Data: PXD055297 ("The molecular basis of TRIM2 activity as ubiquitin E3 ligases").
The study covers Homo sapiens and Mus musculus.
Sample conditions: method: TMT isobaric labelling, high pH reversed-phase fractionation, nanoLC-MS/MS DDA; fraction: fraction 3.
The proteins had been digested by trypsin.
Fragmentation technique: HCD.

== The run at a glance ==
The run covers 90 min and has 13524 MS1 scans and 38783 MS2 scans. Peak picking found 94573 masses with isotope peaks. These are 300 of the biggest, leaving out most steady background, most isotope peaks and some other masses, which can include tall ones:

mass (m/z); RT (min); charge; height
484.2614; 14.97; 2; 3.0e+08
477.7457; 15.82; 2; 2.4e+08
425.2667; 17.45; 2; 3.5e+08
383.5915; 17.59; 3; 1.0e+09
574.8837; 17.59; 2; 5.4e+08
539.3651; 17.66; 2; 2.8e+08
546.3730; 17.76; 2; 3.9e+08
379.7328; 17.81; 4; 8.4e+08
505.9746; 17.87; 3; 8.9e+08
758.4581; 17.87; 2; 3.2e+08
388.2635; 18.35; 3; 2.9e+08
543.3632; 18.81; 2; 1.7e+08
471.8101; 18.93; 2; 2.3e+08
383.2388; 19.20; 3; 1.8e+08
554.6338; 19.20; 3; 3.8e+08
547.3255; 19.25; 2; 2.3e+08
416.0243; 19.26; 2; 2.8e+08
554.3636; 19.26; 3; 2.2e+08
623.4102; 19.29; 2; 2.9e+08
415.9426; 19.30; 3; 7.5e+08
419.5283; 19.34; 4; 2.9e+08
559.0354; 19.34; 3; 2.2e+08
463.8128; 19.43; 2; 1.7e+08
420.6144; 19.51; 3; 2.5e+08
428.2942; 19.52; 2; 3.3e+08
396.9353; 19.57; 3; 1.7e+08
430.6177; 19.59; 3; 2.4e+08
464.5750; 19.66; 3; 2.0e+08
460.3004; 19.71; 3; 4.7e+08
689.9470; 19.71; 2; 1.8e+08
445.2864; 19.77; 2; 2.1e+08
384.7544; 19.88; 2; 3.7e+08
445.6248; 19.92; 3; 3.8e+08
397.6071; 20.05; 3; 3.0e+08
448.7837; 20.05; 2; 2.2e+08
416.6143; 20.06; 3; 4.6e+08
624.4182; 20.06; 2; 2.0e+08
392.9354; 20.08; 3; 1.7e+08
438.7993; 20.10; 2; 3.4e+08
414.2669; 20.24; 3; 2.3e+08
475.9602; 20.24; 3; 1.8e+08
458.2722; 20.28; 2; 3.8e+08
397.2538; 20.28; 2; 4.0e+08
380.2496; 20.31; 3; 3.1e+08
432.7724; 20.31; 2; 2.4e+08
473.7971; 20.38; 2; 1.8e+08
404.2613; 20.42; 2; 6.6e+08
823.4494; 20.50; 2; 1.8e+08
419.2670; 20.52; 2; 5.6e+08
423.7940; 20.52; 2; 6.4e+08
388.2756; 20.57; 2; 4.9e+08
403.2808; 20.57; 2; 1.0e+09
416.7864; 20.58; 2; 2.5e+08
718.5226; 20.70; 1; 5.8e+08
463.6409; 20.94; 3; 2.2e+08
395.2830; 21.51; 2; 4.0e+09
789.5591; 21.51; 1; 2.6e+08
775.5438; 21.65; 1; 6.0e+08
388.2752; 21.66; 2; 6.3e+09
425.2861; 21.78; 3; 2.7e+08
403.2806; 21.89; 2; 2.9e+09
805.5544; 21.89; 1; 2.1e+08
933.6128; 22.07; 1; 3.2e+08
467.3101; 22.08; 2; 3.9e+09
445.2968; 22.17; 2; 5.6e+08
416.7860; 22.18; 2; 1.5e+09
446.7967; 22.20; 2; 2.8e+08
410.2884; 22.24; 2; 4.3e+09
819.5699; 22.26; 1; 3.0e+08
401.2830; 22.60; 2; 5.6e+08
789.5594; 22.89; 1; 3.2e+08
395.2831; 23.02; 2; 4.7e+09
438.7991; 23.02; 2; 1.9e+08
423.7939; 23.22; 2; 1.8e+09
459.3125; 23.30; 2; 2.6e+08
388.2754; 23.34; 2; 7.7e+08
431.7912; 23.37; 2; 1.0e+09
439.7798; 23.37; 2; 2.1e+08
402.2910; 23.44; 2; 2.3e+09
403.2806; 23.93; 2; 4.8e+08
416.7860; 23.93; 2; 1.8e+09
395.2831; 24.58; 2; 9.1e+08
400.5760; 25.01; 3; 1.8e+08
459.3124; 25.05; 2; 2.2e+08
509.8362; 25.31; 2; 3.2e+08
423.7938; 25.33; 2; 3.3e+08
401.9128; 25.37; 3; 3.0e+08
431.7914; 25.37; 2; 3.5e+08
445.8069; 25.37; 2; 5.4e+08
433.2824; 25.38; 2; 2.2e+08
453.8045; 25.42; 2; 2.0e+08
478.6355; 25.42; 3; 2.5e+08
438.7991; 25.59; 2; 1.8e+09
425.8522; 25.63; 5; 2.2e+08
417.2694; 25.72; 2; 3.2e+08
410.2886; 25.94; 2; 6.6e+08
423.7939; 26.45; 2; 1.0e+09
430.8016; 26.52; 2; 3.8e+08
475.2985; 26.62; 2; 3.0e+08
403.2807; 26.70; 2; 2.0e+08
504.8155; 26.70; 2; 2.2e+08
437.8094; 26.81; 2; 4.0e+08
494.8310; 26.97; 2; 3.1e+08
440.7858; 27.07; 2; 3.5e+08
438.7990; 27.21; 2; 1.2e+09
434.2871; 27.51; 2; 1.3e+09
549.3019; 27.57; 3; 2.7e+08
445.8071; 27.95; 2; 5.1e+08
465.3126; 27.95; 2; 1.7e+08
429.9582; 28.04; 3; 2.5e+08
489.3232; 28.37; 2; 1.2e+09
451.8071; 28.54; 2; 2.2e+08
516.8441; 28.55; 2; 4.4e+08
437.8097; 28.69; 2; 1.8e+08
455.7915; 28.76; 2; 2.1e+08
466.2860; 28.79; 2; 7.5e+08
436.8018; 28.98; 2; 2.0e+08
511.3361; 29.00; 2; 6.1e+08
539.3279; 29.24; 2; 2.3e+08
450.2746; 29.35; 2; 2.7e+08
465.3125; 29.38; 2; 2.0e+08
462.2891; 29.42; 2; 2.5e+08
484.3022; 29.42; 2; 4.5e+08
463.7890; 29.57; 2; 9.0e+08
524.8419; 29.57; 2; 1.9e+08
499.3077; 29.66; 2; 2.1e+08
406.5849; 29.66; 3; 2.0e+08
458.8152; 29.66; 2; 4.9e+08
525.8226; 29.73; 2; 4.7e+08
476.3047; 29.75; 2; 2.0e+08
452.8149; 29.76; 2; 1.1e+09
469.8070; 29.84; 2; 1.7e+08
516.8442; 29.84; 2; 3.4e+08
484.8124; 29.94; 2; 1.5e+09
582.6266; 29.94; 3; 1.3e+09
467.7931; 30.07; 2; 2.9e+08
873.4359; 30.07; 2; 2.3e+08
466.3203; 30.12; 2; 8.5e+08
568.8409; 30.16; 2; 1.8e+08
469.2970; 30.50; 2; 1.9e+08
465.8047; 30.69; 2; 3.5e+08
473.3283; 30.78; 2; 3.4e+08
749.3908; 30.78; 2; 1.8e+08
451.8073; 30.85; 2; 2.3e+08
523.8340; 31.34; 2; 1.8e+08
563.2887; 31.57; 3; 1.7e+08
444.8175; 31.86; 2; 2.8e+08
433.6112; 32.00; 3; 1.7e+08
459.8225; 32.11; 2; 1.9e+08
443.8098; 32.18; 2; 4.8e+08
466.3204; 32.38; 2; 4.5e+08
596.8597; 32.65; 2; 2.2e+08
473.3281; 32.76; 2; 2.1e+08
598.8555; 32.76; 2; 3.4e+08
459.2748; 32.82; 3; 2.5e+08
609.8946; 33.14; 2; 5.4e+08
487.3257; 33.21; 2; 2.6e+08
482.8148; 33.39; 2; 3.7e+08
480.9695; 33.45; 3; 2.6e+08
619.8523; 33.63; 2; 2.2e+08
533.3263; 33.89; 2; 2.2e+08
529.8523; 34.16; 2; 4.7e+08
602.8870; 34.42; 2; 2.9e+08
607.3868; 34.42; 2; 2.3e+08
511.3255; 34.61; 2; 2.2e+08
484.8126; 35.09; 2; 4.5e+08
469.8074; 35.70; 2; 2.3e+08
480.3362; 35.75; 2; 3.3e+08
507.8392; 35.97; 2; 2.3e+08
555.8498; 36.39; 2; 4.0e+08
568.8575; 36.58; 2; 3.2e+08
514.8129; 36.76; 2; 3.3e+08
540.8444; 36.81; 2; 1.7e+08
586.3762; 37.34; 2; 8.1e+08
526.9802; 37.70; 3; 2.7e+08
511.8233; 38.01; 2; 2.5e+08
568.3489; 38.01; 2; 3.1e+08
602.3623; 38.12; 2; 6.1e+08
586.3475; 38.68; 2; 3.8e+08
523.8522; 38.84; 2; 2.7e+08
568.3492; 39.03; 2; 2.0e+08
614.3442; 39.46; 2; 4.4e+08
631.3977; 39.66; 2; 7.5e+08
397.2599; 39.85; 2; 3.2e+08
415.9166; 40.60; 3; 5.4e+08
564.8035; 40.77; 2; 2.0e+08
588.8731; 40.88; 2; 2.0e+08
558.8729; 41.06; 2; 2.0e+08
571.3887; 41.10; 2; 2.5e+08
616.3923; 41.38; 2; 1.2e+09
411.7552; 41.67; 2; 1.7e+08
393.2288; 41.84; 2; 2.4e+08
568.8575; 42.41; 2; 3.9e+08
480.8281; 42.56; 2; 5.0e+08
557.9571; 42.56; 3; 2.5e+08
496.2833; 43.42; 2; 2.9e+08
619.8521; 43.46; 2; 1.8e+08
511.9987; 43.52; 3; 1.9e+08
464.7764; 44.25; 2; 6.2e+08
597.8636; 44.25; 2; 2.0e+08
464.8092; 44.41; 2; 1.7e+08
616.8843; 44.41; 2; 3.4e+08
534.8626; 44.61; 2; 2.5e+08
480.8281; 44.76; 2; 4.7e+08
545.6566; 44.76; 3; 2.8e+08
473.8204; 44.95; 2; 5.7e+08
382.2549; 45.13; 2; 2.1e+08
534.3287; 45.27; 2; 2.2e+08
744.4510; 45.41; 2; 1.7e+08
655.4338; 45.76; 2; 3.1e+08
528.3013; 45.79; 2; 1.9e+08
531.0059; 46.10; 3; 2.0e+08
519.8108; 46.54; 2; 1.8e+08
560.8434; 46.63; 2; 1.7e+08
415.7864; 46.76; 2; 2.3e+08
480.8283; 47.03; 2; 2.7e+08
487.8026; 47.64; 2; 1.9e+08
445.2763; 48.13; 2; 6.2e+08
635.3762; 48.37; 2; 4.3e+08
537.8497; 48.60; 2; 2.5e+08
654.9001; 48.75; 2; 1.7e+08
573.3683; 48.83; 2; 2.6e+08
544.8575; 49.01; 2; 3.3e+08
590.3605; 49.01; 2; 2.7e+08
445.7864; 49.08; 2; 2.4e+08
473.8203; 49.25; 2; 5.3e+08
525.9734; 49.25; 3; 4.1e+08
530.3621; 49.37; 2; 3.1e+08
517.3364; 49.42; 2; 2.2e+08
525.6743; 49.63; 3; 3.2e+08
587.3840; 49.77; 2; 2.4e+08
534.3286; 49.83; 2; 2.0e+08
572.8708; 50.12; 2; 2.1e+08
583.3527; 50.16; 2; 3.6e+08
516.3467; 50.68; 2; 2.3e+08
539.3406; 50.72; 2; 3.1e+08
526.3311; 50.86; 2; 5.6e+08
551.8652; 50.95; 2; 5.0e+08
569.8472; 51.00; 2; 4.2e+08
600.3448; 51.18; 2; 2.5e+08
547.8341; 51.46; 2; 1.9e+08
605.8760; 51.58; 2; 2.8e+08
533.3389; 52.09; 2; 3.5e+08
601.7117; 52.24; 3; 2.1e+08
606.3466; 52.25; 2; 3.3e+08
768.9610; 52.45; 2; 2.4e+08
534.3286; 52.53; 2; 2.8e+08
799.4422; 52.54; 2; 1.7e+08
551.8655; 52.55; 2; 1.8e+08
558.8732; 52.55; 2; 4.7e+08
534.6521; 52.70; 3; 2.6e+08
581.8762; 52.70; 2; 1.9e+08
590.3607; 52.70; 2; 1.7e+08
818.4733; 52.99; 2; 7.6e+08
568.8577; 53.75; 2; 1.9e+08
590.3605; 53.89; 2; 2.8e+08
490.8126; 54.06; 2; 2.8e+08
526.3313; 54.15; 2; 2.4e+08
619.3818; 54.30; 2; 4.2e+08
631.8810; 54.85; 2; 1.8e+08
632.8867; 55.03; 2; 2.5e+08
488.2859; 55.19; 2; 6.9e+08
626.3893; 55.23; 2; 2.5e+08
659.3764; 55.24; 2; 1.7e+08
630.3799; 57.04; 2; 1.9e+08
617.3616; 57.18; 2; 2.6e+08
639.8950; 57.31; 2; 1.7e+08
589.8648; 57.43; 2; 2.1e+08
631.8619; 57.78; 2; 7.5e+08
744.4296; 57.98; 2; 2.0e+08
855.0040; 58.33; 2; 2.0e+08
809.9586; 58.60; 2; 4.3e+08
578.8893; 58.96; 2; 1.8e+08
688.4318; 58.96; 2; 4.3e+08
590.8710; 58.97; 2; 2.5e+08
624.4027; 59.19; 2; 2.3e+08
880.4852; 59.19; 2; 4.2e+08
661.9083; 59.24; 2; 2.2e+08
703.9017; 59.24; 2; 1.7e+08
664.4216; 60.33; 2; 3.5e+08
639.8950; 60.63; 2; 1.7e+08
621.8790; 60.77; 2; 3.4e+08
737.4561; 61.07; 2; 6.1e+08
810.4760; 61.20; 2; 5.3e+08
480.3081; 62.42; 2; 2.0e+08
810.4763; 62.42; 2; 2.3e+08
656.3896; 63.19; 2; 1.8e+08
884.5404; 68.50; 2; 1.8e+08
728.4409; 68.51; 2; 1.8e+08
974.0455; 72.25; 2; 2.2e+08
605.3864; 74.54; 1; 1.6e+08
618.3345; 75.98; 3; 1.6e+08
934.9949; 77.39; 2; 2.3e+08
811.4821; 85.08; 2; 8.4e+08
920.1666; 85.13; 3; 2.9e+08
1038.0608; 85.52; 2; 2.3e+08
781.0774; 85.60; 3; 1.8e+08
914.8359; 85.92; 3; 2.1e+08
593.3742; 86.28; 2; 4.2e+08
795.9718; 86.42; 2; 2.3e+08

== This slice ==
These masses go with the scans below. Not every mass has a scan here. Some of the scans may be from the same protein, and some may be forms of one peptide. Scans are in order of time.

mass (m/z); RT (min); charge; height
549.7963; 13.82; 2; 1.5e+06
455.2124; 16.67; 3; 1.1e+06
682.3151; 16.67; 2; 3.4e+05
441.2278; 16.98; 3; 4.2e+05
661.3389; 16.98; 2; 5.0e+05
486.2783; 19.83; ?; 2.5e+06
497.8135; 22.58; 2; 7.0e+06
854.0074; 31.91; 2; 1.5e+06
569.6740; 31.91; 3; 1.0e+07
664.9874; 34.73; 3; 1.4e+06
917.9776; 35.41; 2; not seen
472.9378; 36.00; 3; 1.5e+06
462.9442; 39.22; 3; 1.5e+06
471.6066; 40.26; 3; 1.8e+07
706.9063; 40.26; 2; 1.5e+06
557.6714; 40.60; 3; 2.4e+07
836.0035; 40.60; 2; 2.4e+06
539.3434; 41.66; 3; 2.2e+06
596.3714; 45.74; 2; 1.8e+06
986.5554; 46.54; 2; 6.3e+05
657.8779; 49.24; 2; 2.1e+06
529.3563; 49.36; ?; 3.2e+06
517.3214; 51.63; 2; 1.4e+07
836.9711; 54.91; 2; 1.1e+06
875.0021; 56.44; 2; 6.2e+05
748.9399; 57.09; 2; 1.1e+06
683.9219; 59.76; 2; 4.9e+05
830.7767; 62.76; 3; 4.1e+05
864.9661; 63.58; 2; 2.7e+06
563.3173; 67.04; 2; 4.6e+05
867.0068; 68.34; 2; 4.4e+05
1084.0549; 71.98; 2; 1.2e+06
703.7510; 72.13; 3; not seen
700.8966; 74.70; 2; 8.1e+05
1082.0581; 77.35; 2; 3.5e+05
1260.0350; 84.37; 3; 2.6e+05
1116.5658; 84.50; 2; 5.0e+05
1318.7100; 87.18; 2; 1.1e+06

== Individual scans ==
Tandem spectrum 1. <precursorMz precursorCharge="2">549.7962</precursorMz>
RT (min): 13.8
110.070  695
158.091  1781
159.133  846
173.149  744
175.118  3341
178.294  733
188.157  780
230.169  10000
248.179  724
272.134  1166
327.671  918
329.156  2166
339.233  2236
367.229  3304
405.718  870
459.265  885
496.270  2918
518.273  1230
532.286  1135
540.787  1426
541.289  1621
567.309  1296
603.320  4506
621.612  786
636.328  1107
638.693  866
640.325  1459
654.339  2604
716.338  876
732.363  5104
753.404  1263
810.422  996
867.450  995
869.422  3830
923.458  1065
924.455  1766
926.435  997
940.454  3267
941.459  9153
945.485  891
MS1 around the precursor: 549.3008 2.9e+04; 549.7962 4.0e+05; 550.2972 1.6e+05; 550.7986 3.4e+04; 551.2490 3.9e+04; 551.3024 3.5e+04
Annotation:
175.118  y1 +R
532.286  y6
603.320  y7 +A
732.363  y8 +E
367.229  b1 +[+229.1629]-H
496.270  b2 +E
567.309  b3 +A
654.339  b4 +S
327.671  b4²⁺
753.404  b5 +V
810.422  b6 +G
405.718  b6²⁺
867.450  b7 +G
158.091  y1-NH3
272.134  y3-NH3
329.156  y4-NH3
636.328  b4-H2O
339.233  a1
540.787  prec-H2O²⁺
541.289  prec-NH3²⁺
110.070  immonium H
230.169  tag ion
Shortlist:
1. [+229.1629]-HEASVGGGR: 0.99

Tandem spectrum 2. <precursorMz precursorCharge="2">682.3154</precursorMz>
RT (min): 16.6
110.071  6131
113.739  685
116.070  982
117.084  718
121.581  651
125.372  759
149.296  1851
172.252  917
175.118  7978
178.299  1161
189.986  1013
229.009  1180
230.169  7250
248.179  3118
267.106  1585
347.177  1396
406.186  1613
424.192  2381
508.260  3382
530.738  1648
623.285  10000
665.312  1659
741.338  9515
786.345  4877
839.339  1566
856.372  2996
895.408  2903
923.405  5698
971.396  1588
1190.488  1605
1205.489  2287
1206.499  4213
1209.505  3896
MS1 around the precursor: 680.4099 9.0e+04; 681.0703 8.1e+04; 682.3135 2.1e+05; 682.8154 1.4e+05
Annotation:
175.118  y1 +R
741.338  y5
856.372  y6 +D
971.396  y7 +D
508.260  b2 +[+229.1629]-YD
623.285  b3 +D
786.345  b4 +Y
923.405  b5 +H
530.738  b6²⁺ +H
424.192  y3-NH3
839.339  y6-NH3
895.408  a5
267.106  HE internal
110.071  immonium H
230.169  tag ion
Shortlist:
1. [+229.1629]-YDDYHHER: 0.99

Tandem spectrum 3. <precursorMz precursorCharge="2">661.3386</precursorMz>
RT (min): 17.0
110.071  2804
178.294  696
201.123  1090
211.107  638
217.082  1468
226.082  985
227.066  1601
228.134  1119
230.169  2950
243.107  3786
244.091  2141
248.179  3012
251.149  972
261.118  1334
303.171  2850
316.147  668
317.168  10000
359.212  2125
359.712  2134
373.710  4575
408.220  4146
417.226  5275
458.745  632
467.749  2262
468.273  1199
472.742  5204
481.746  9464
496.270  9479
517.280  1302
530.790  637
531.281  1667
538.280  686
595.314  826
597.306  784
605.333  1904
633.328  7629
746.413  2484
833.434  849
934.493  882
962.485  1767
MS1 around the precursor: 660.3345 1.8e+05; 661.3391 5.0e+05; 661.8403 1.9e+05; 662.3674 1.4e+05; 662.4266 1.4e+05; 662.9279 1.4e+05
Annotation:
261.118  y2 +QN
359.212  b1 +[+229.1629]-E
496.270  b2 +H
633.328  b3 +H
746.413  b4 +L
373.710  b4²⁺
417.226  b5²⁺ +S
962.485  b6 +E
481.746  b6²⁺
531.281  b7²⁺ +V
595.314  b8²⁺ +Q
243.107  y2-H2O
244.091  y2-NH3
408.220  b5-H2O²⁺
472.742  b6-H2O²⁺
468.273  a2
605.333  a3
934.493  a6
201.123  LS internal
217.082  SE internal
228.134  VQ internal
251.149  HL internal
316.147  SEV internal
110.071  immonium H
230.169  tag ion
Shortlist:
1. [+229.1629]-EHHLSEVQN: 0.99

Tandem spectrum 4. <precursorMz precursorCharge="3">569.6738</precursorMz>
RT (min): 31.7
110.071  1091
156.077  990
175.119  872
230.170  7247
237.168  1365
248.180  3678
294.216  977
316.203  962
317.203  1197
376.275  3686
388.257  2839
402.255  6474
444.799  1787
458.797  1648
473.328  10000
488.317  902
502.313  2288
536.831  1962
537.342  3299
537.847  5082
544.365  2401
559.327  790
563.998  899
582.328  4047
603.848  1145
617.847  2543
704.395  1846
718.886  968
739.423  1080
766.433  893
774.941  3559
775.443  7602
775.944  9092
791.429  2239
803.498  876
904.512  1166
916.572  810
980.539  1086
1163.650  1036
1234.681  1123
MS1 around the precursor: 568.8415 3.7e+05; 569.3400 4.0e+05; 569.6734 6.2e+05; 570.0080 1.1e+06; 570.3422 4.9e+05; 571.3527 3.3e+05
Annotation:
376.275  y1 +K[+229.1629]
473.328  y2 +P
237.168  y2²⁺
544.365  y3 +A
704.395  y4 +C[+57.0215]
791.429  y5 +S
904.512  y6 +L
294.216  b1²⁺ +[+229.1629]-K[+229.1629]
803.498  b3 +SE
402.255  b3²⁺
458.797  b4²⁺ +L
502.313  b5²⁺ +S
1163.650  b6 +C[+57.0215]
582.328  b6²⁺
1234.681  b7 +A
617.847  b7²⁺
563.998  prec-NH3³⁺
230.170  tag ion
Shortlist:
1. [+229.1629]-K[+229.1629]SELSC[+57.0215]APK[+229.1629]: 0.99

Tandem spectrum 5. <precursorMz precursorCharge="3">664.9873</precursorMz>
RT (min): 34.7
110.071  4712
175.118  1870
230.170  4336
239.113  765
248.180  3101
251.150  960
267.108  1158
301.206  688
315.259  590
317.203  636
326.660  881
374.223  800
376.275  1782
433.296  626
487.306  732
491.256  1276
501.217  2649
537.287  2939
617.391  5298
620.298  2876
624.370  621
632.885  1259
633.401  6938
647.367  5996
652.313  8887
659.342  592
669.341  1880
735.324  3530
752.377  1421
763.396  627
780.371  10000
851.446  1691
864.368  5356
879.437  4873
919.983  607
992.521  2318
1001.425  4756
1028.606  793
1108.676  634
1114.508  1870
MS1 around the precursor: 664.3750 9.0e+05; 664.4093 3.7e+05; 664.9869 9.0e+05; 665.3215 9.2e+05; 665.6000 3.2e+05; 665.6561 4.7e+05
Annotation:
175.118  y1 +R
491.256  y4 +TTN
620.298  y5 +E
735.324  y6 +D
864.368  y7 +E
1001.425  y8 +H
501.217  y8²⁺
1114.508  y9 +L
317.203  b1 +[+229.1629]-S
374.223  b2 +G
537.287  b3 +Y
652.313  b4 +D
780.371  b5 +Q
879.437  b6 +V
992.521  b7 +L
752.377  a5
851.446  a6
239.113  HE-CO internal
251.150  LH internal
267.108  HE internal
110.071  immonium H
230.170  tag ion
Shortlist:
1. [+229.1629]-SGYDQVLHEDETTNR: 0.99

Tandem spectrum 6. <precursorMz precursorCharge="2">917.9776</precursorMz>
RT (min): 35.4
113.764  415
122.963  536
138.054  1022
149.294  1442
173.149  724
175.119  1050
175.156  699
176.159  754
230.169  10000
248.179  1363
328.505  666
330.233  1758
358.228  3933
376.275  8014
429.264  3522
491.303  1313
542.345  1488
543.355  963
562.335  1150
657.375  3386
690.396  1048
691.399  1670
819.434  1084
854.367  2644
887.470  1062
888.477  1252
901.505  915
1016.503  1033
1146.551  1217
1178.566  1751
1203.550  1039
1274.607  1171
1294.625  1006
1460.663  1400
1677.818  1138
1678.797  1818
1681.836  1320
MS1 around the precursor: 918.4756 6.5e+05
Annotation:
376.275  y1 +K[+229.1629]
491.303  y2 +D
562.335  y3 +A
690.396  y5 +GA
819.434  y6 +E
1178.566  y9 +TEE
358.228  b1 +[+229.1629]-Q
429.264  b2 +A
542.345  b3 +L
657.375  b4 +D
887.470  b6 +TE
1016.503  b7 +E
330.233  a1
230.169  tag ion
Shortlist:
1. [+229.1629]-QALDTEEEGAADK[+229.1629]: 0.99

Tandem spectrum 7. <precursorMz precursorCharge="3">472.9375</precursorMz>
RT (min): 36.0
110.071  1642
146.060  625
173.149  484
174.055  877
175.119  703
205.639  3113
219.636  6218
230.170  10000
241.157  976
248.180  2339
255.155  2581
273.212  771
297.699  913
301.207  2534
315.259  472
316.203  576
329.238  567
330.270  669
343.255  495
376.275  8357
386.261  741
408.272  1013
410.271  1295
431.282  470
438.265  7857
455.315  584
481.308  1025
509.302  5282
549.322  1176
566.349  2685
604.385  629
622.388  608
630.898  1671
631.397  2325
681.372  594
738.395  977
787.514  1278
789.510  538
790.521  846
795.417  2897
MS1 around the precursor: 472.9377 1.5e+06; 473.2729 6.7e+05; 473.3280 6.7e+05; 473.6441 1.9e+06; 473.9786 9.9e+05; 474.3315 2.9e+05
Annotation:
376.275  y1 +K[+229.1629]
566.349  y2 +W[+3.9949]
681.372  y3 +D
738.395  y4 +G
795.417  y5 +G
301.207  b1 +[+229.1629]-A
438.265  b2 +H
219.636  b2²⁺
509.302  b3 +A
255.155  b3²⁺
622.388  b4 +L
549.322  y2-NH3
273.212  a1
410.271  a2
481.308  a3
110.071  immonium H
230.170  tag ion
Shortlist:
1. [+229.1629]-AHALGGDW[+3.9949]K[+229.1629]: 0.90

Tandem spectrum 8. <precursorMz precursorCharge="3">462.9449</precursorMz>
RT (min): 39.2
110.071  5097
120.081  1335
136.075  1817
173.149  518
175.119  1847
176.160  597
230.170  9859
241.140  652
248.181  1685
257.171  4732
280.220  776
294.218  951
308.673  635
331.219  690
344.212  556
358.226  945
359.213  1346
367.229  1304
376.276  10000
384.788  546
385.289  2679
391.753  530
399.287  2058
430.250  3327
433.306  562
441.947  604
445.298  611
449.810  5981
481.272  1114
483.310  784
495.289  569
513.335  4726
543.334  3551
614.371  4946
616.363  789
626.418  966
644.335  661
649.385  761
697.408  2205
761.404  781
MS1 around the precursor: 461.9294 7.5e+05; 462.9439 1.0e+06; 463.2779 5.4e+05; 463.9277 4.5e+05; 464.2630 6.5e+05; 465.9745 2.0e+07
Annotation:
376.276  y1 +K[+229.1629]
513.335  y2 +H
257.171  y2²⁺
626.418  y3 +L
359.213  b1 +[+229.1629]-E
430.250  b2 +A
543.334  b3 +I
614.371  b4 +A
761.404  b5 +M[+15.9949]
697.408  b5-CH4SO
331.219  a1
110.071  immonium H
230.170  tag ion
Shortlist:
1. [+229.1629]-EAIAM[+15.9949]LHK[+229.1629]: 0.99

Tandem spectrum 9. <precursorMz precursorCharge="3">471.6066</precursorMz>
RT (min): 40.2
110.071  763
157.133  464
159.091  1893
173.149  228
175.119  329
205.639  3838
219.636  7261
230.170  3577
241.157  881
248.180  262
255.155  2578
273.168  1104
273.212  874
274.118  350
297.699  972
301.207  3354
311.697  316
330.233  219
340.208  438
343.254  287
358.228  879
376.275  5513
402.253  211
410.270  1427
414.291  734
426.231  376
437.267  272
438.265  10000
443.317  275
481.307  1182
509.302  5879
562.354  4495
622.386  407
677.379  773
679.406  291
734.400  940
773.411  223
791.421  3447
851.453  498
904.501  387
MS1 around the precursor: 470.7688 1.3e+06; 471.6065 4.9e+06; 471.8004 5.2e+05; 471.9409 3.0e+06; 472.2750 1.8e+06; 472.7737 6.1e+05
Compared with scan 7, the neutral mass is about 3.99 Da lighter. The peaks in common include that scan's b1, b2, b2²⁺, b3, b3²⁺, b4 and y1. Moved by the same mass: scan 7's y2 to 562.354, y3 to 677.379, y4 to 734.400, y5 to 791.421.
Annotation:
376.275  y1 +K[+229.1629]
562.354  y2 +W
677.379  y3 +D
734.400  y4 +G
791.421  y5 +G
904.501  y6 +L
301.207  b1 +[+229.1629]-A
438.265  b2 +H
219.636  b2²⁺
509.302  b3 +A
255.155  b3²⁺
622.386  b4 +L
311.697  b4²⁺
679.406  b5 +G
340.208  b5²⁺
851.453  b7 +GD
426.231  b7²⁺
273.168  y2-NH3²⁺
773.411  y5-H2O
273.212  a1
410.270  a2
481.307  a3
110.071  immonium H
159.091  immonium W
230.170  tag ion
Shortlist:
1. [+229.1629]-AHALGGDWK[+229.1629]: 0.99

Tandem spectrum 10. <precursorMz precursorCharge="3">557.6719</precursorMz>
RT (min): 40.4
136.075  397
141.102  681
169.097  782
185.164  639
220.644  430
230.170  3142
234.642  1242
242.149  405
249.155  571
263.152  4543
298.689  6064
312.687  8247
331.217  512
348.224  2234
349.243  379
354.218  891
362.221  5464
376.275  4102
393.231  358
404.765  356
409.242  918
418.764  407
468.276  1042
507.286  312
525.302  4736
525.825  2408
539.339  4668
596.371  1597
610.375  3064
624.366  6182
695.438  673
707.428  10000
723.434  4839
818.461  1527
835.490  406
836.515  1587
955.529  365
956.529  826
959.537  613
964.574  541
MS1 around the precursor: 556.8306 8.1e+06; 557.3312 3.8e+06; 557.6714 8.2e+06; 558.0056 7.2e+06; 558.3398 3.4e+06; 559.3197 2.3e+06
Annotation:
376.275  y1 +K[+229.1629]
539.339  y2 +Y
610.375  y3 +A
707.428  y4 +P
354.218  y4²⁺
835.490  y5 +Q
331.217  b1 +[+229.1629]-T
468.276  b2 +H
234.642  b2²⁺
525.302  b3 +G
263.152  b3²⁺
624.366  b4 +V
312.687  b4²⁺
723.434  b5 +V
362.221  b5²⁺
836.515  b6 +I
418.764  b6²⁺
964.574  b7 +Q
818.461  y5-NH3
507.286  b3-H2O
596.371  a4
695.438  a5
141.102  PA-CO internal
169.097  PA internal
242.149  IQ internal
136.075  immonium Y
230.170  tag ion
Shortlist:
1. [+229.1629]-THGVVIQPAYK[+229.1629]: 0.99

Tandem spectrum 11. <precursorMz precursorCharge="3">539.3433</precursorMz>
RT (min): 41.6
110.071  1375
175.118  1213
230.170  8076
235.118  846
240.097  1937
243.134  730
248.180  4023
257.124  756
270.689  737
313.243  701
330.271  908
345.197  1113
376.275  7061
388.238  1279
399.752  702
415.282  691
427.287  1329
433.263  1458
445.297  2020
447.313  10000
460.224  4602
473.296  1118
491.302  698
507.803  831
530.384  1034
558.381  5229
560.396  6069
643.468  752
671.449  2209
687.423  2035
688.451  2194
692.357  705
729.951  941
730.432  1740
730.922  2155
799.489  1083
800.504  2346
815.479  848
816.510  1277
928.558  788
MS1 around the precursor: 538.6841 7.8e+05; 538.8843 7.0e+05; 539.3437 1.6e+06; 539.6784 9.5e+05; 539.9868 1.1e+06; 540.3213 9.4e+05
Annotation:
376.275  y1 +K[+229.1629]
447.313  y2 +A
560.396  y3 +L
688.451  y4 +Q
816.510  y5 +Q
558.381  b3 +ISK[+229.1629]
800.504  b5 +LE
928.558  b6 +Q
799.489  y5-NH3
270.689  b3-H2O²⁺
530.384  a3
243.134  LE internal
257.124  QQ internal
427.287  SK[+229.1629]-H2O internal
445.297  SK[+229.1629] internal
687.423  SK[+229.1629]LE internal
230.170  tag ion
Shortlist:
1. ISK[+229.1629]LEQQLAK[+229.1629]: 0.98

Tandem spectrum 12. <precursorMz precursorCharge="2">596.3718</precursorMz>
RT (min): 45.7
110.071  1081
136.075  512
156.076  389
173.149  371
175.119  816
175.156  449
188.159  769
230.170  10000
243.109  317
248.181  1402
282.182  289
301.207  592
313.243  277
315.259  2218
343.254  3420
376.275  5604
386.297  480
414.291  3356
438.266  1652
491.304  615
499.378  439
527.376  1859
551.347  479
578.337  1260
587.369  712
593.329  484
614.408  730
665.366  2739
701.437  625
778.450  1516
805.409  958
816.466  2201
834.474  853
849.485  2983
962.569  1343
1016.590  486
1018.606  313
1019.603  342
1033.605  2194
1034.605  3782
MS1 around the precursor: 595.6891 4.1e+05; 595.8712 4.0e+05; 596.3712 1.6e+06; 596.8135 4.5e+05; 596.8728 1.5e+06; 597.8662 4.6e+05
Annotation:
376.275  y1 +K[+229.1629]
491.304  y2 +D
578.337  y3 +S
665.366  y4 +S
778.450  y5 +L
849.485  y6 +A
343.254  b1 +[+229.1629]-L
414.291  b2 +A
527.376  b3 +L
614.408  b4 +S
701.437  b5 +S
816.466  b6 +D
315.259  a1
386.297  a2
499.378  a3
587.369  prec-H2O²⁺
230.170  tag ion
Shortlist:
1. [+229.1629]-LALSSDK[+229.1629]: 0.99

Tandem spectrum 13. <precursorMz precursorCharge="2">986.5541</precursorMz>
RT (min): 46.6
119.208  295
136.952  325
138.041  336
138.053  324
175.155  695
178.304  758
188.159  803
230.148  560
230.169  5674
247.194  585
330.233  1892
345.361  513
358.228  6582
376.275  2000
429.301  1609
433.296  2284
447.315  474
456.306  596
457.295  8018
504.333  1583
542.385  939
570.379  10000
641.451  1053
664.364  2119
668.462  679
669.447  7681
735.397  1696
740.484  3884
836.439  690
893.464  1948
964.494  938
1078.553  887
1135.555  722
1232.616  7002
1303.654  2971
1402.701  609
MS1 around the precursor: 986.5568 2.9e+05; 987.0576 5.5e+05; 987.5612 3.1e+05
Annotation:
376.275  y1 +K[+229.1629]
433.296  y2 +G
504.333  y3 +A
664.364  y4 +C[+57.0215]
735.397  y5 +A
836.439  y6 +T
893.464  y7 +G
964.494  y8 +A
1078.553  y9 +N
1135.555  y10 +G
1232.616  y11 +P
1303.654  y12 +A
358.228  b1 +[+229.1629]-Q
457.295  b2 +V
570.379  b3 +L
669.447  b4 +V
740.484  b5 +A
330.233  a1
429.301  a2
542.385  a3
641.451  a4
230.169  tag ion
Shortlist:
1. [+229.1629]-QVLVAPGNAGTAC[+57.0215]AGK[+229.1629]: 0.99

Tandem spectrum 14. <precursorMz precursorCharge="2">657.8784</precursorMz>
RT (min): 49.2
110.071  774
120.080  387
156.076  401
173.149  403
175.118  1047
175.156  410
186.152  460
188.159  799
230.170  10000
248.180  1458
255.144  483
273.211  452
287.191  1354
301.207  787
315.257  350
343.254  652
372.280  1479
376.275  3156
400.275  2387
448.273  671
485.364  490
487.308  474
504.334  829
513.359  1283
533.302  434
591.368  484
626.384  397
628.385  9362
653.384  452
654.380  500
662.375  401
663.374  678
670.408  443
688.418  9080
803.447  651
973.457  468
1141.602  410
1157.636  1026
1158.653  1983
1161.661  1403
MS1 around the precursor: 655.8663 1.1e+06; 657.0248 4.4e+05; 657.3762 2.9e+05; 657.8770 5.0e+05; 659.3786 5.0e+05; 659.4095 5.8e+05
Annotation:
376.275  y1 +K[+229.1629]
653.384  y3 +NY
301.207  b1 +[+229.1629]-A
448.273  b2 +F
662.375  b4 +VD
273.211  a1
120.080  immonium F
230.170  tag ion
Shortlist:
1. [+229.1629]-AFVDNYK[+229.1629]: 0.50
2. anything else: 0.50
Probably co-isolated: [+229.1629]-GLLDPSQK[+229.1629]/2 at m/z 658.40, with b2 400.275, y2 504.334, b3 513.359, y3 591.368, b4 628.385, y4 688.418, y5 803.447

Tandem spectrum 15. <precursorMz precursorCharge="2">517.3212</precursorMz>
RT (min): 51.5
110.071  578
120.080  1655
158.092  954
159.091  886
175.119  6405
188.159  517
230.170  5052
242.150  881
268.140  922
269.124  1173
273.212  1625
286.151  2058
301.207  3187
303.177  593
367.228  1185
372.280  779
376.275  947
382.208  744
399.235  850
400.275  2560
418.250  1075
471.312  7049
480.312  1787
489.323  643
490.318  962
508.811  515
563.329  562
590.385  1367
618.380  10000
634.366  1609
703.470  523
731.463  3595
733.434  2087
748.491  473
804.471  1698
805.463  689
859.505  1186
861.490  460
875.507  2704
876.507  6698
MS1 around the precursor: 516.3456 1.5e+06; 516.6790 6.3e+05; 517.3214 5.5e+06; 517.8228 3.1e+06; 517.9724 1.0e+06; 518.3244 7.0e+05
Annotation:
175.119  y1 +R
303.177  y2 +Q
563.329  y4 +FL
634.366  y5 +A
733.434  y6 +V
301.207  b1 +[+229.1629]-A
400.275  b2 +V
471.312  b3 +A
618.380  b4 +F
731.463  b5 +L
158.092  y1-NH3
286.151  y2-NH3
399.235  y3-NH3
273.212  a1
372.280  a2
590.385  a4
703.470  a5
508.811  prec-NH3²⁺
242.150  LQ internal
120.080  immonium F
230.170  tag ion
Shortlist:
1. [+229.1629]-AVAFLQR: 0.99

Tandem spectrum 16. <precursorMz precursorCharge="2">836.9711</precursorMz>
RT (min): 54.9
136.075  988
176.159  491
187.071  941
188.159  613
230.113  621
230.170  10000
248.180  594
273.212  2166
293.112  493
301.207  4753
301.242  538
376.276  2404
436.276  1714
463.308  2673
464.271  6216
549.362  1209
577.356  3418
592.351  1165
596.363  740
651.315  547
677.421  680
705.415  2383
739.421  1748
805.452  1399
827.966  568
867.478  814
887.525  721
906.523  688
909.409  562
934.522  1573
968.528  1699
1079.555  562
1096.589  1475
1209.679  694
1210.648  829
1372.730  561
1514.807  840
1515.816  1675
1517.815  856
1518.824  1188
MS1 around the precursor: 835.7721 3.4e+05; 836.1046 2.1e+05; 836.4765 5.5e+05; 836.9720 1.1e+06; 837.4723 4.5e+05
Annotation:
376.276  y1 +K[+229.1629]
463.308  y2 +S
592.351  y3 +E
739.421  y4 +F
867.478  y5 +Q
968.528  y6 +T
1096.589  y7 +Q
1209.679  y8 +I
1372.730  y9 +Y
301.207  b1 +[+229.1629]-A
464.271  b2 +Y
577.356  b3 +I
705.415  b4 +Q
934.522  b6 +TQ
1079.555  y7-NH3
273.212  a1
436.276  a2
549.362  a3
677.421  a4
906.523  a6
827.966  prec-H2O²⁺
230.113  QT internal
136.075  immonium Y
230.170  tag ion
Shortlist:
1. [+229.1629]-AYIQTQFESK[+229.1629]: 0.99

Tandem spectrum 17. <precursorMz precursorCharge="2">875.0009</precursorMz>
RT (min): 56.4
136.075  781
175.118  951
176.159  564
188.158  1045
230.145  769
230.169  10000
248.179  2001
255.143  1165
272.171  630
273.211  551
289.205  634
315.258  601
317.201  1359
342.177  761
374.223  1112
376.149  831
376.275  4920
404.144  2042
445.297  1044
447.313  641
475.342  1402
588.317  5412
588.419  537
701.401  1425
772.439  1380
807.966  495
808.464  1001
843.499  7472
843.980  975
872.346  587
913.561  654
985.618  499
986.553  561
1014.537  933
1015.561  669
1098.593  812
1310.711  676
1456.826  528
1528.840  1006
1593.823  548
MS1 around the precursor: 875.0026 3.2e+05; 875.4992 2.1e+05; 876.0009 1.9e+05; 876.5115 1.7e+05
Annotation:
376.275  y1 +K[+229.1629]
475.342  y2 +V
317.201  b1 +[+229.1629]-S
374.223  b2 +G
588.317  b4 +VD
701.401  b5 +I
772.439  b6 +A
1014.537  b9 +AGN
913.561  y7-CH4SO
289.205  a1
445.297  a3
230.169  tag ion
Shortlist:
1. [+229.1629]-SGVDIAAGNM[+15.9949]LVK[+229.1629]: 0.99

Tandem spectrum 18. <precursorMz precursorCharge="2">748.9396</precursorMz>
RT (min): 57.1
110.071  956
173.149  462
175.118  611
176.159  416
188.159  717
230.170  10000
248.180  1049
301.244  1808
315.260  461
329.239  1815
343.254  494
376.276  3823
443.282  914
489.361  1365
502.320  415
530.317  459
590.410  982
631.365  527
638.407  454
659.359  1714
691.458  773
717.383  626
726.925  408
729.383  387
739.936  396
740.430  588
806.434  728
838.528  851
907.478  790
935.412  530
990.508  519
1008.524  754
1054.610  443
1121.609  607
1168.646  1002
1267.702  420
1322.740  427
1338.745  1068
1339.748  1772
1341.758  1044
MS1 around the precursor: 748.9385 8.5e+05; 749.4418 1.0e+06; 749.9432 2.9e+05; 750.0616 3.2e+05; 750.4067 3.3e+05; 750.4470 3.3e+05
Annotation:
376.276  y1 +K[+229.1629]
489.361  y2 +L
590.410  y3 +T
691.458  y4 +T
838.528  y5 +F
1054.610  y7 +SE
1168.646  y8 +N
329.239  b1 +[+229.1629]-V
443.282  b2 +N
530.317  b3 +S
659.359  b4 +E
806.434  b5 +F
907.478  b6 +T
1008.524  b7 +T
1121.609  b8 +L
990.508  b7-H2O
301.244  a1
502.320  a3
631.365  a4
739.936  prec-H2O²⁺
740.430  prec-NH3²⁺
230.170  tag ion
Shortlist:
1. [+229.1629]-VNSEFTTLK[+229.1629]: 0.99

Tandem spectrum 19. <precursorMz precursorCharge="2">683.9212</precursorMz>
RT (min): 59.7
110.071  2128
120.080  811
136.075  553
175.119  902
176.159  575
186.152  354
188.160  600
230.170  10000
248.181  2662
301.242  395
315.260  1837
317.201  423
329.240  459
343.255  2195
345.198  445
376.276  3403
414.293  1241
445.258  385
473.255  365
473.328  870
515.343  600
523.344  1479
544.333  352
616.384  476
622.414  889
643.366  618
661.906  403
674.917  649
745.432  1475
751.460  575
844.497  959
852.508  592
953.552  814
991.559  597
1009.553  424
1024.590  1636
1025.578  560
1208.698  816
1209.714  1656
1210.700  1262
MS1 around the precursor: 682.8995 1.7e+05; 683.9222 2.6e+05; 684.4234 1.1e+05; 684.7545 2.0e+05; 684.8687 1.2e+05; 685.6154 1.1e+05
Annotation:
376.276  y1 +K[+229.1629]
523.344  y2 +F
622.414  y3 +V
751.460  y4 +E
852.508  y5 +T
953.552  y6 +T
1024.590  y7 +A
343.255  b1 +[+229.1629]-I
414.293  b2 +A
515.343  b3 +T
616.384  b4 +T
745.432  b5 +E
844.497  b6 +V
991.559  b7 +F
315.260  a1
674.917  prec-H2O²⁺
120.080  immonium F
230.170  tag ion
Shortlist:
1. [+229.1629]-IATTEVFK[+229.1629]: 0.99

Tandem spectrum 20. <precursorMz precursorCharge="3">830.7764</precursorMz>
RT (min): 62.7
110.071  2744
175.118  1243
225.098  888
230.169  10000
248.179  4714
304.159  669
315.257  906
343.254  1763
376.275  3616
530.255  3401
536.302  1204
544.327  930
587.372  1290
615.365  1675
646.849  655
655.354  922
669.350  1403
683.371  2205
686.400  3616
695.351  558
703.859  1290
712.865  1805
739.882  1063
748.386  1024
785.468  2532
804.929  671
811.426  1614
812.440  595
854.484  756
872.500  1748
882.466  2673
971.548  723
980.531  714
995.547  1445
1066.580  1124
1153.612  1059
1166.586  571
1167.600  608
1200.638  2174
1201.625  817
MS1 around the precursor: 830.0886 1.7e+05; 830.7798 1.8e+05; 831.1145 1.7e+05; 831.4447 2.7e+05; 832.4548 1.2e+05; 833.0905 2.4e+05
Annotation:
376.275  y1 +K[+229.1629]
536.302  y2 +C[+57.0215]
683.371  y3 +F
811.426  y4 +Q
882.466  y5 +A
995.547  y6 +L
1066.580  y7 +A
1153.612  y8 +S
343.254  b1 +[+229.1629]-I
544.327  b3 +SN
615.365  b4 +A
686.400  b5 +A
785.468  b6 +V
872.500  b7 +S
1200.638  b10 +VND
669.350  b11²⁺ +H
712.865  b12²⁺ +S
748.386  b13²⁺ +A
804.929  b14²⁺ +L
854.484  b7-H2O
703.859  b12-H2O²⁺
315.257  a1
587.372  a4
225.098  HS internal
110.071  immonium H
230.169  tag ion
Shortlist:
1. [+229.1629]-ISNAAVSVNDHSALAQFC[+57.0215]K[+229.1629]: 0.99

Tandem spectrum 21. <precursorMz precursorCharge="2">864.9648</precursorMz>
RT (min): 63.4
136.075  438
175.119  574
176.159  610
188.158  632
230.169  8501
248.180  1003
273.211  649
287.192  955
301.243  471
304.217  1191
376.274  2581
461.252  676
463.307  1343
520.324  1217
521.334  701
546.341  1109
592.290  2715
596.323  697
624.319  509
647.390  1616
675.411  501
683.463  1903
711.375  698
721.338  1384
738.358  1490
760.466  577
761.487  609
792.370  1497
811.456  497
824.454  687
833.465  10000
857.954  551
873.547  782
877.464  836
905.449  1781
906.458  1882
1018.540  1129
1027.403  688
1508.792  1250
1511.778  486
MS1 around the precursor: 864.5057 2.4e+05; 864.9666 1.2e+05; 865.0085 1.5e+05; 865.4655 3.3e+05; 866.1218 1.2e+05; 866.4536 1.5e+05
Annotation:
376.274  y1 +K[+229.1629]
463.307  y2 +S
287.192  b1 +[+229.1629]-G
592.290  b3 +W[+3.9949]D
721.338  b4 +E
792.370  b5 +A
905.449  b6 +L
1018.540  b7 +L
546.341  y3-CH4SO
647.390  y4-CH4SO
877.464  a6
230.169  tag ion
906.458  b6 isotope
Shortlist:
1. [+229.1629]-GW[+3.9949]DEALLTM[+15.9949]SK[+229.1629]: 0.90

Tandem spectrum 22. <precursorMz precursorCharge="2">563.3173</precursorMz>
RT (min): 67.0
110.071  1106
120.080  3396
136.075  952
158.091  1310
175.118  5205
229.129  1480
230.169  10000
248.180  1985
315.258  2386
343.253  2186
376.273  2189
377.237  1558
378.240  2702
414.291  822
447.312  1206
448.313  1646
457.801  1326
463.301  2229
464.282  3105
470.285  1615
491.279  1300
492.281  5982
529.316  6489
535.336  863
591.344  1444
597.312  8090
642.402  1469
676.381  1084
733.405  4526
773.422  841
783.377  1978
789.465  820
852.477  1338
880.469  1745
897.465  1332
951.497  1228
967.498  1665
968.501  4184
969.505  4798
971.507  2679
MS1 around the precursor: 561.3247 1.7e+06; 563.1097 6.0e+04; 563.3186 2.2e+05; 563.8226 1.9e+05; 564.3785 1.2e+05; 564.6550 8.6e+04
Annotation:
175.118  y1 +R
597.312  y5
783.377  y7 +AD
343.253  b1 +[+229.1629]-I
414.291  b2 +A
529.316  b3 +D
676.381  b4 +F
733.405  b5 +G
880.469  b6 +F
158.091  y1-NH3
229.129  y2-NH3
315.258  a1
852.477  a6
120.080  immonium F
230.169  tag ion
Shortlist:
1. [+229.1629]-IADFGFAR: 0.99

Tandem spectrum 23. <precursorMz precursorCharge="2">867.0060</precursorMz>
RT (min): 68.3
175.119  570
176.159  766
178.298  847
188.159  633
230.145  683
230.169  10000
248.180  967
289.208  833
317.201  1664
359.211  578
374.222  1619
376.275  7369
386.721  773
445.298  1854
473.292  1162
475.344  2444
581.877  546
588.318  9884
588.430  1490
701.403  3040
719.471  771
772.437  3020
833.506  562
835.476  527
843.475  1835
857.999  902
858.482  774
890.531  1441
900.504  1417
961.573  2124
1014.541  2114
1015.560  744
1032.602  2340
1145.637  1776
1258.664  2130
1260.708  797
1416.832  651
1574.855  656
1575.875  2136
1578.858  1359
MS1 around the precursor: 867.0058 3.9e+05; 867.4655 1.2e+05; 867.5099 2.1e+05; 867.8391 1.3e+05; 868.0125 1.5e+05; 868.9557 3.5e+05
Relative to scan 17, this peptide measures about 15.99 Da lighter. Recurring here: that scan's b1, b2, b4, b5, b6, b9, y1 and y2.
Annotation:
376.275  y1 +K[+229.1629]
475.344  y2 +V
588.430  y3 +L
719.471  y4 +M
833.506  y5 +N
890.531  y6 +G
961.573  y7 +A
1032.602  y8 +A
1260.708  y10 +DI
317.201  b1 +[+229.1629]-S
374.222  b2 +G
473.292  b3 +V
588.318  b4 +D
701.403  b5 +I
772.437  b6 +A
843.475  b7 +A
900.504  b8 +G
1014.541  b9 +N
1258.664  b11 +ML
289.208  a1
445.298  a3
857.999  prec-H2O²⁺
858.482  prec-NH3²⁺
230.169  tag ion
Shortlist:
1. [+229.1629]-SGVDIAAGNMLVK[+229.1629]: 0.99

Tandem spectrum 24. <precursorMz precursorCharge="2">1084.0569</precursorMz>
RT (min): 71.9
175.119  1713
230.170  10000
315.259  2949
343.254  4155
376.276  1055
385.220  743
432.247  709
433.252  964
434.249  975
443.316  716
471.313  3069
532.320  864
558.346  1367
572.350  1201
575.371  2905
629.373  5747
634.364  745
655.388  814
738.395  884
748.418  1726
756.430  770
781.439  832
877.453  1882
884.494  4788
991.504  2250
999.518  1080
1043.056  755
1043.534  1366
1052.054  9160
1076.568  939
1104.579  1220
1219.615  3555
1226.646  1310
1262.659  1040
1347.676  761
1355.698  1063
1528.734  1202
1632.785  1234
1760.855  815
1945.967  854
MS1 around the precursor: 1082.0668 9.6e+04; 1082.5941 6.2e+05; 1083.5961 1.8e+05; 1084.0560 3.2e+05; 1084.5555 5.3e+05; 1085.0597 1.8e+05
Annotation:
175.119  y1 +R
572.350  y5
343.254  b1 +[+229.1629]-L
471.313  b2 +Q
558.346  b3 +S
748.418  b4 +W[+3.9949]
877.453  b5 +E
991.504  b6 +N
1104.579  b7 +L
1219.615  b8 +D
1347.676  b9 +Q
385.220  y3-NH3
655.388  y6-CH4SO
756.430  y7-CH4SO
884.494  y8-CH4SO
999.518  y9-CH4SO
1226.646  y11-CH4SO
1355.698  y12-CH4SO
1632.785  y14-CH4SO
1760.855  y15-CH4SO
315.259  a1
443.316  a2
1052.054  prec-CH4SO²⁺
230.170  tag ion
Shortlist:
1. [+229.1629]-LQSW[+3.9949]ENLDQTM[+15.9949]GLNLR: 0.90

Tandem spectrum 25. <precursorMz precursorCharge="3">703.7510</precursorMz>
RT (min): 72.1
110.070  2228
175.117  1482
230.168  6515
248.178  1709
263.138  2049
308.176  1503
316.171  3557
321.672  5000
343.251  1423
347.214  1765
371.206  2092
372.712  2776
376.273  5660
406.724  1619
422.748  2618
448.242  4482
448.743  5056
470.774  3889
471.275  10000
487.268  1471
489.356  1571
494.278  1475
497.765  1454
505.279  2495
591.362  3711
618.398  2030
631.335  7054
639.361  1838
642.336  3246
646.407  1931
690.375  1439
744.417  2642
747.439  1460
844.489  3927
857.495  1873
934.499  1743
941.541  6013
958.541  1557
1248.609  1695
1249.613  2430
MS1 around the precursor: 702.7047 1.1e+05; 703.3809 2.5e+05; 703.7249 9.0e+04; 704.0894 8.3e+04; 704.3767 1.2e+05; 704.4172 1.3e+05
Annotation:
376.273  y1 +K[+229.1629]
489.356  y2 +L
618.398  y3 +E
747.439  y4 +E
844.489  y5 +P
422.748  y5²⁺
941.541  y6 +P
471.275  y6²⁺
494.278  b2 +[+229.1629]-TY
631.335  b3 +H
316.171  b3²⁺
744.417  b4 +I
372.712  b4²⁺
857.495  b5 +L
958.541  b6 +T
470.774  b6-H2O²⁺
110.070  immonium H
230.168  tag ion
Shortlist:
1. [+229.1629]-TYHILTPLPPEELK[+229.1629]: 0.99
Probably co-isolated: [+229.1629]-STSHVATFLDDLSQK[+229.1629]/3 at m/z 703.05, with b3 505.279, y3 591.362, b4 642.336, y6 934.499

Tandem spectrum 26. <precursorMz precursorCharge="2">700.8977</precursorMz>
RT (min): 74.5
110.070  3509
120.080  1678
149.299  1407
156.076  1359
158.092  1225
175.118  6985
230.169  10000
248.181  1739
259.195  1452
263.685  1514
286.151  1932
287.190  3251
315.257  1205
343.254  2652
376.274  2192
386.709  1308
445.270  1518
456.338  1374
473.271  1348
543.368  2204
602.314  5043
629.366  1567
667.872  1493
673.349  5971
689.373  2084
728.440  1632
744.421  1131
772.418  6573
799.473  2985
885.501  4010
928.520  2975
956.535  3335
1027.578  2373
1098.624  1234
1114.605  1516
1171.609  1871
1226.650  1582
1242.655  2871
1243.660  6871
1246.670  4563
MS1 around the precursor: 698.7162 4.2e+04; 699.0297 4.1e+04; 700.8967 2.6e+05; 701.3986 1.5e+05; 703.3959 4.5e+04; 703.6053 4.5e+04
Annotation:
175.118  y1 +R
629.366  y6
728.440  y7 +V
799.473  y8 +A
928.520  y9 +E
1114.605  y10 +W
287.190  b1 +[+229.1629]-G
473.271  b2 +W
602.314  b3 +E
673.349  b4 +A
772.418  b5 +V
885.501  b6 +L
956.535  b7 +A
1027.578  b8 +A
1098.624  b9 +A
1226.650  b10 +Q
158.092  y1-NH3
286.151  y2-NH3
259.195  a1
445.270  a2
744.421  a5
230.169  tag ion
Shortlist:
1. [+229.1629]-GWEAVLAAAQR: 0.99

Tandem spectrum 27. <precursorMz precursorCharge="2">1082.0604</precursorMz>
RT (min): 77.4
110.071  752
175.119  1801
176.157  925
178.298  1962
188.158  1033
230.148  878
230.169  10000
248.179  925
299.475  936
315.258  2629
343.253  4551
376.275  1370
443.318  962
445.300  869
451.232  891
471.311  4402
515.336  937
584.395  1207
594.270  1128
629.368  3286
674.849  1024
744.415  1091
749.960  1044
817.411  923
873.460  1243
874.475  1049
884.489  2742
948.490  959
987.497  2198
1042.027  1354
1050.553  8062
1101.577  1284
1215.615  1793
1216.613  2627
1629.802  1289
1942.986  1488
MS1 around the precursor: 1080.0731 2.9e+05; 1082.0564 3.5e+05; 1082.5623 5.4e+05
Against scan 24, this peptide measures about 3.99 Da lighter. Shared peaks include that scan's b1, b2 and y1. Moved by the same mass: that scan's b4 to 744.415, b5 to 873.460, b6 to 987.497, b8 to 1215.615.
Annotation:
175.119  y1 +R
515.336  y4 +LNL
948.490  y8
343.253  b1 +[+229.1629]-L
471.311  b2 +Q
744.415  b4 +SW
873.460  b5 +E
987.497  b6 +N
1215.615  b8 +LD
884.489  y8-CH4SO
315.258  a1
443.318  a2
230.169  tag ion
1216.613  b8 isotope
Shortlist:
1. [+229.1629]-LQSWENLDQTM[+15.9949]GLNLR: 0.99

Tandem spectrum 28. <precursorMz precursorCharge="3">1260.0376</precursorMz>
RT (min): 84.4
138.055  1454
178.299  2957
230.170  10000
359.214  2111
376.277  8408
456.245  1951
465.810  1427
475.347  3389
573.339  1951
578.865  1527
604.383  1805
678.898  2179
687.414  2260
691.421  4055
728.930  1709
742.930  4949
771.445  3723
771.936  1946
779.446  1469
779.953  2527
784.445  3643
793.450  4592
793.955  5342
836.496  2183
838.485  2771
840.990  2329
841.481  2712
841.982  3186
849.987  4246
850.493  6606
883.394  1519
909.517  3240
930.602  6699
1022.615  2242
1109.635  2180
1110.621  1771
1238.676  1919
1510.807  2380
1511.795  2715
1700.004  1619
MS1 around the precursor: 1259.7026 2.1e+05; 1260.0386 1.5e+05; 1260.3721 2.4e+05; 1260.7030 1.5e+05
Annotation:
376.277  y1 +K[+229.1629]
475.347  y2 +V
604.383  y3 +E
691.421  y4 +S
838.485  y5 +F
909.517  y6 +A
1022.615  y7 +L
1109.635  y8 +S
1238.676  y9 +E
1510.807  y12 +GSQ
359.214  b1 +[+229.1629]-E
573.339  b3 +TL
930.602  b4 +K[+229.1629]
465.810  b4²⁺
678.898  b8²⁺
742.930  b9²⁺ +Q
793.450  b10²⁺ +T
849.987  b11²⁺ +L
784.445  b10-H2O²⁺
840.990  b11-H2O²⁺
841.481  b11-NH3²⁺
456.245  PSASL internal
230.170  tag ion
793.955  b10²⁺ isotope
841.982  b11-NH3²⁺ isotope
850.493  b11²⁺ isotope
Shortlist:
1. [+229.1629]-ETLK[+229.1629]PQSNQTLPSASLLGSQESLAFSEVK[+229.1629] isolated at M+1: 0.99

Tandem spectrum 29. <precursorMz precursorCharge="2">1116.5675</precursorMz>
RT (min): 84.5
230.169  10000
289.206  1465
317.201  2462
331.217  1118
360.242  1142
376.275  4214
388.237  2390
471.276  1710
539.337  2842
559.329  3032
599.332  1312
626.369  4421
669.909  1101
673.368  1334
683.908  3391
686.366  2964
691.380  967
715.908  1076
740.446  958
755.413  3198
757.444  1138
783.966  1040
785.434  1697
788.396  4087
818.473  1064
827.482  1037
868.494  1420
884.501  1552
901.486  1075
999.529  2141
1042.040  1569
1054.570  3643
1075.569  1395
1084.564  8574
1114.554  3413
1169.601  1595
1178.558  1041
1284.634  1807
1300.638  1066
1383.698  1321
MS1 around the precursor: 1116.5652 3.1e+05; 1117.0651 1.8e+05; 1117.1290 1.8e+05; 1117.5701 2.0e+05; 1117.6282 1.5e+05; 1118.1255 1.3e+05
Annotation:
376.275  y1 +K[+229.1629]
539.337  y2 +Y
626.369  y3 +S
755.413  y4 +E
868.494  y5 +I
1054.570  y6 +W
1169.601  y7 +D
1284.634  y8 +D
1383.698  y9 +V
317.201  b1 +[+229.1629]-S
388.237  b2 +A
1178.558  b9
471.276  b3-CH4SO
599.332  b4-CH4SO
686.366  b5-CH4SO
785.434  b6-CH4SO
884.501  b7-CH4SO
999.529  b8-CH4SO
1114.554  b9-CH4SO
1300.638  b10-CH4SO
289.206  a1
360.242  a2
1084.564  prec-CH4SO²⁺
230.169  tag ion
Shortlist:
1. [+229.1629]-SAM[+15.9949]QSVVDDWIESYK[+229.1629]: 0.99

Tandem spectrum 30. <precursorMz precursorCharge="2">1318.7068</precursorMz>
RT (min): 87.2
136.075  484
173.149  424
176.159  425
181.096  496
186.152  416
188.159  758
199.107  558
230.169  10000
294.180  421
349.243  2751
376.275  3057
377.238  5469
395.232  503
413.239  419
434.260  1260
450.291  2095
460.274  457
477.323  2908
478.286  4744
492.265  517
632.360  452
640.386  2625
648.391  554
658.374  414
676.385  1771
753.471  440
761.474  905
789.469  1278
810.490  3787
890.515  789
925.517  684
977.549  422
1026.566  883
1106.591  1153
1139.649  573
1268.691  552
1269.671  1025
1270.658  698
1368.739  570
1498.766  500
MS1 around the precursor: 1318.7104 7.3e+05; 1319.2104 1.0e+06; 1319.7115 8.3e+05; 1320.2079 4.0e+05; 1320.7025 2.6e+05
Annotation:
376.275  y1 +K[+229.1629]
477.323  y2 +T
640.386  y3 +Y
753.471  y4 +L
810.490  y5 +G
925.517  y6 +D
1026.566  y7 +T
1139.649  y8 +L
1268.691  y9 +E
377.238  b1 +[+229.1629]-F
478.286  b2 +T
676.385  b4 +PT
789.469  b5 +L
890.515  b6 +T
977.549  b7 +S
1106.591  b8 +E
460.274  b2-H2O
658.374  b4-H2O
349.243  a1
450.291  a2
648.391  a4
761.474  a5
181.096  TP-H2O internal
199.107  TP internal
413.239  TPTL internal
136.075  immonium Y
230.169  tag ion
Shortlist:
1. [+229.1629]-FTPTLTSEYVELTDGLYTK[+229.1629]: 0.99

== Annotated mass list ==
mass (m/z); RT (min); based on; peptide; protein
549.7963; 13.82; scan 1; [+229.1629]-HEASVGGGR; Mlf2
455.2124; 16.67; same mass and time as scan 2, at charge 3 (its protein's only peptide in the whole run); [+229.1629]-YDDYHHER; Sf1 (rests on one peptide)
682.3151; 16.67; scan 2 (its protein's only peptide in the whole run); [+229.1629]-YDDYHHER; Sf1 (rests on one peptide)
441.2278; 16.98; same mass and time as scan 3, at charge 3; [+229.1629]-EHHLSEVQN; Idh3b
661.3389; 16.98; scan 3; [+229.1629]-EHHLSEVQN; Idh3b
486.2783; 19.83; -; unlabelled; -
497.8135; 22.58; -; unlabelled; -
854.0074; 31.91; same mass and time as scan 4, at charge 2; [+229.1629]-K[+229.1629]SELSC[+57.0215]APK[+229.1629]; Coro1c
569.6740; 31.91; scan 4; [+229.1629]-K[+229.1629]SELSC[+57.0215]APK[+229.1629]; Coro1c
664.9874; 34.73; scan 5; [+229.1629]-SGYDQVLHEDETTNR; Gnao1
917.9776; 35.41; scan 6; [+229.1629]-QALDTEEEGAADK[+229.1629]; Retreg2
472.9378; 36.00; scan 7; [+229.1629]-AHALGGDW[+3.9949]K[+229.1629]; Nol9
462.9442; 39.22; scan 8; [+229.1629]-EAIAM[+15.9949]LHK[+229.1629]; Stag2
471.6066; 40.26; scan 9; [+229.1629]-AHALGGDWK[+229.1629]; Nol9
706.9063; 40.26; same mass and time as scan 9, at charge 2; [+229.1629]-AHALGGDWK[+229.1629]; Nol9
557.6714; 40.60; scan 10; [+229.1629]-THGVVIQPAYK[+229.1629]; Cd200
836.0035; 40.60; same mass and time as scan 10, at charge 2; [+229.1629]-THGVVIQPAYK[+229.1629]; Cd200
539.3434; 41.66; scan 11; ISK[+229.1629]LEQQLAK[+229.1629]; Coro1c
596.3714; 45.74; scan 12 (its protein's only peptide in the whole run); [+229.1629]-LALSSDK[+229.1629]; Commd8 (rests on one peptide)
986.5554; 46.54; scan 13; [+229.1629]-QVLVAPGNAGTAC[+57.0215]AGK[+229.1629]; Gart
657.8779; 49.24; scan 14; [+229.1629]-AFVDNYK[+229.1629] (uncertain); Abr, if the peptide is right
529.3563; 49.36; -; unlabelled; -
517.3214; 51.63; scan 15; [+229.1629]-AVAFLQR; Gart
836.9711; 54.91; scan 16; [+229.1629]-AYIQTQFESK[+229.1629]; Gnao1
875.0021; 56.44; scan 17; [+229.1629]-SGVDIAAGNM[+15.9949]LVK[+229.1629]; Gart
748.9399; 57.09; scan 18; [+229.1629]-VNSEFTTLK[+229.1629]; Nol9
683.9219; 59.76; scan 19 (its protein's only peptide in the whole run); [+229.1629]-IATTEVFK[+229.1629]; Zfp451 (rests on one peptide)
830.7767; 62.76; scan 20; [+229.1629]-ISNAAVSVNDHSALAQFC[+57.0215]K[+229.1629]; Gart
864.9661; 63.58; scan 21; [+229.1629]-GW[+3.9949]DEALLTM[+15.9949]SK[+229.1629]; Fkbp3
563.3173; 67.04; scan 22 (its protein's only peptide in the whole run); [+229.1629]-IADFGFAR; Ulk1 (or a close relative) (rests on one peptide)
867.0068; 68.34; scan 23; [+229.1629]-SGVDIAAGNMLVK[+229.1629]; Gart
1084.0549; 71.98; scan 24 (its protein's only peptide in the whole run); [+229.1629]-LQSW[+3.9949]ENLDQTM[+15.9949]GLNLR; Mad1l1 (rests on one peptide)
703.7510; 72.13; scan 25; [+229.1629]-TYHILTPLPPEELK[+229.1629]; Nol9
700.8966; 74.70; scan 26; [+229.1629]-GWEAVLAAAQR; Retreg2
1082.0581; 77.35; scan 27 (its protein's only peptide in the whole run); [+229.1629]-LQSWENLDQTM[+15.9949]GLNLR; Mad1l1 (rests on one peptide)
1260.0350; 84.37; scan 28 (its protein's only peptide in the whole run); [+229.1629]-ETLK[+229.1629]PQSNQTLPSASLLGSQESLAFSEVK[+229.1629] isolated at M+1; Zfp451 (rests on one peptide)
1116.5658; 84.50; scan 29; [+229.1629]-SAM[+15.9949]QSVVDDWIESYK[+229.1629]; Stag2 (or a close relative)
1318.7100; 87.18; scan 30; [+229.1629]-FTPTLTSEYVELTDGLYTK[+229.1629]; Nol9

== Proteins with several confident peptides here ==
- Scans 4 and 11: 2 peptides of Coronin-1C (Coro1c, Q9WUM4). These scans cover residues 419-427 and 462-471 of its 474 residues.
- Scans 5 and 16: 2 peptides of Guanine nucleotide-binding protein G(o) subunit alpha (Gnao1, P18872). These scans cover residues 229-243 and 302-311 of its 354 residues.
- Scans 6 and 26: 2 peptides of Reticulophagy regulator 2 (Retreg2, Q6NS82). These scans cover residues 57-67 and 376-388 of its 541 residues.
- Scans 7, 9, 18, 25 and 30: 4 peptides of Polynucleotide 5'-hydroxyl-kinase NOL9 (Nol9, Q3TZX8). These scans cover residues 55-63, 273-281, 457-475 and 637-650 of its 714 residues.
- Scans 8 and 29: 2 peptides of Cohesin subunit SA-2 (Stag2, O35638). These scans cover residues 93-107 and 968-975 of its 1231 residues. 1 of the peptides could also come from a close relative.
- Scans 13, 15, 17, 20 and 23: 4 peptides of Trifunctional purine biosynthetic protein adenosine-3 (Gart, Q64737). These scans cover residues 29-63, 425-431 and 440-452 of its 1010 residues.
- Scans 19 and 28: 2 peptides of MKIAA1702 protein (Zfp451, Q80TA4). These scans cover residues 140-168 and 310-317 of its 564 residues.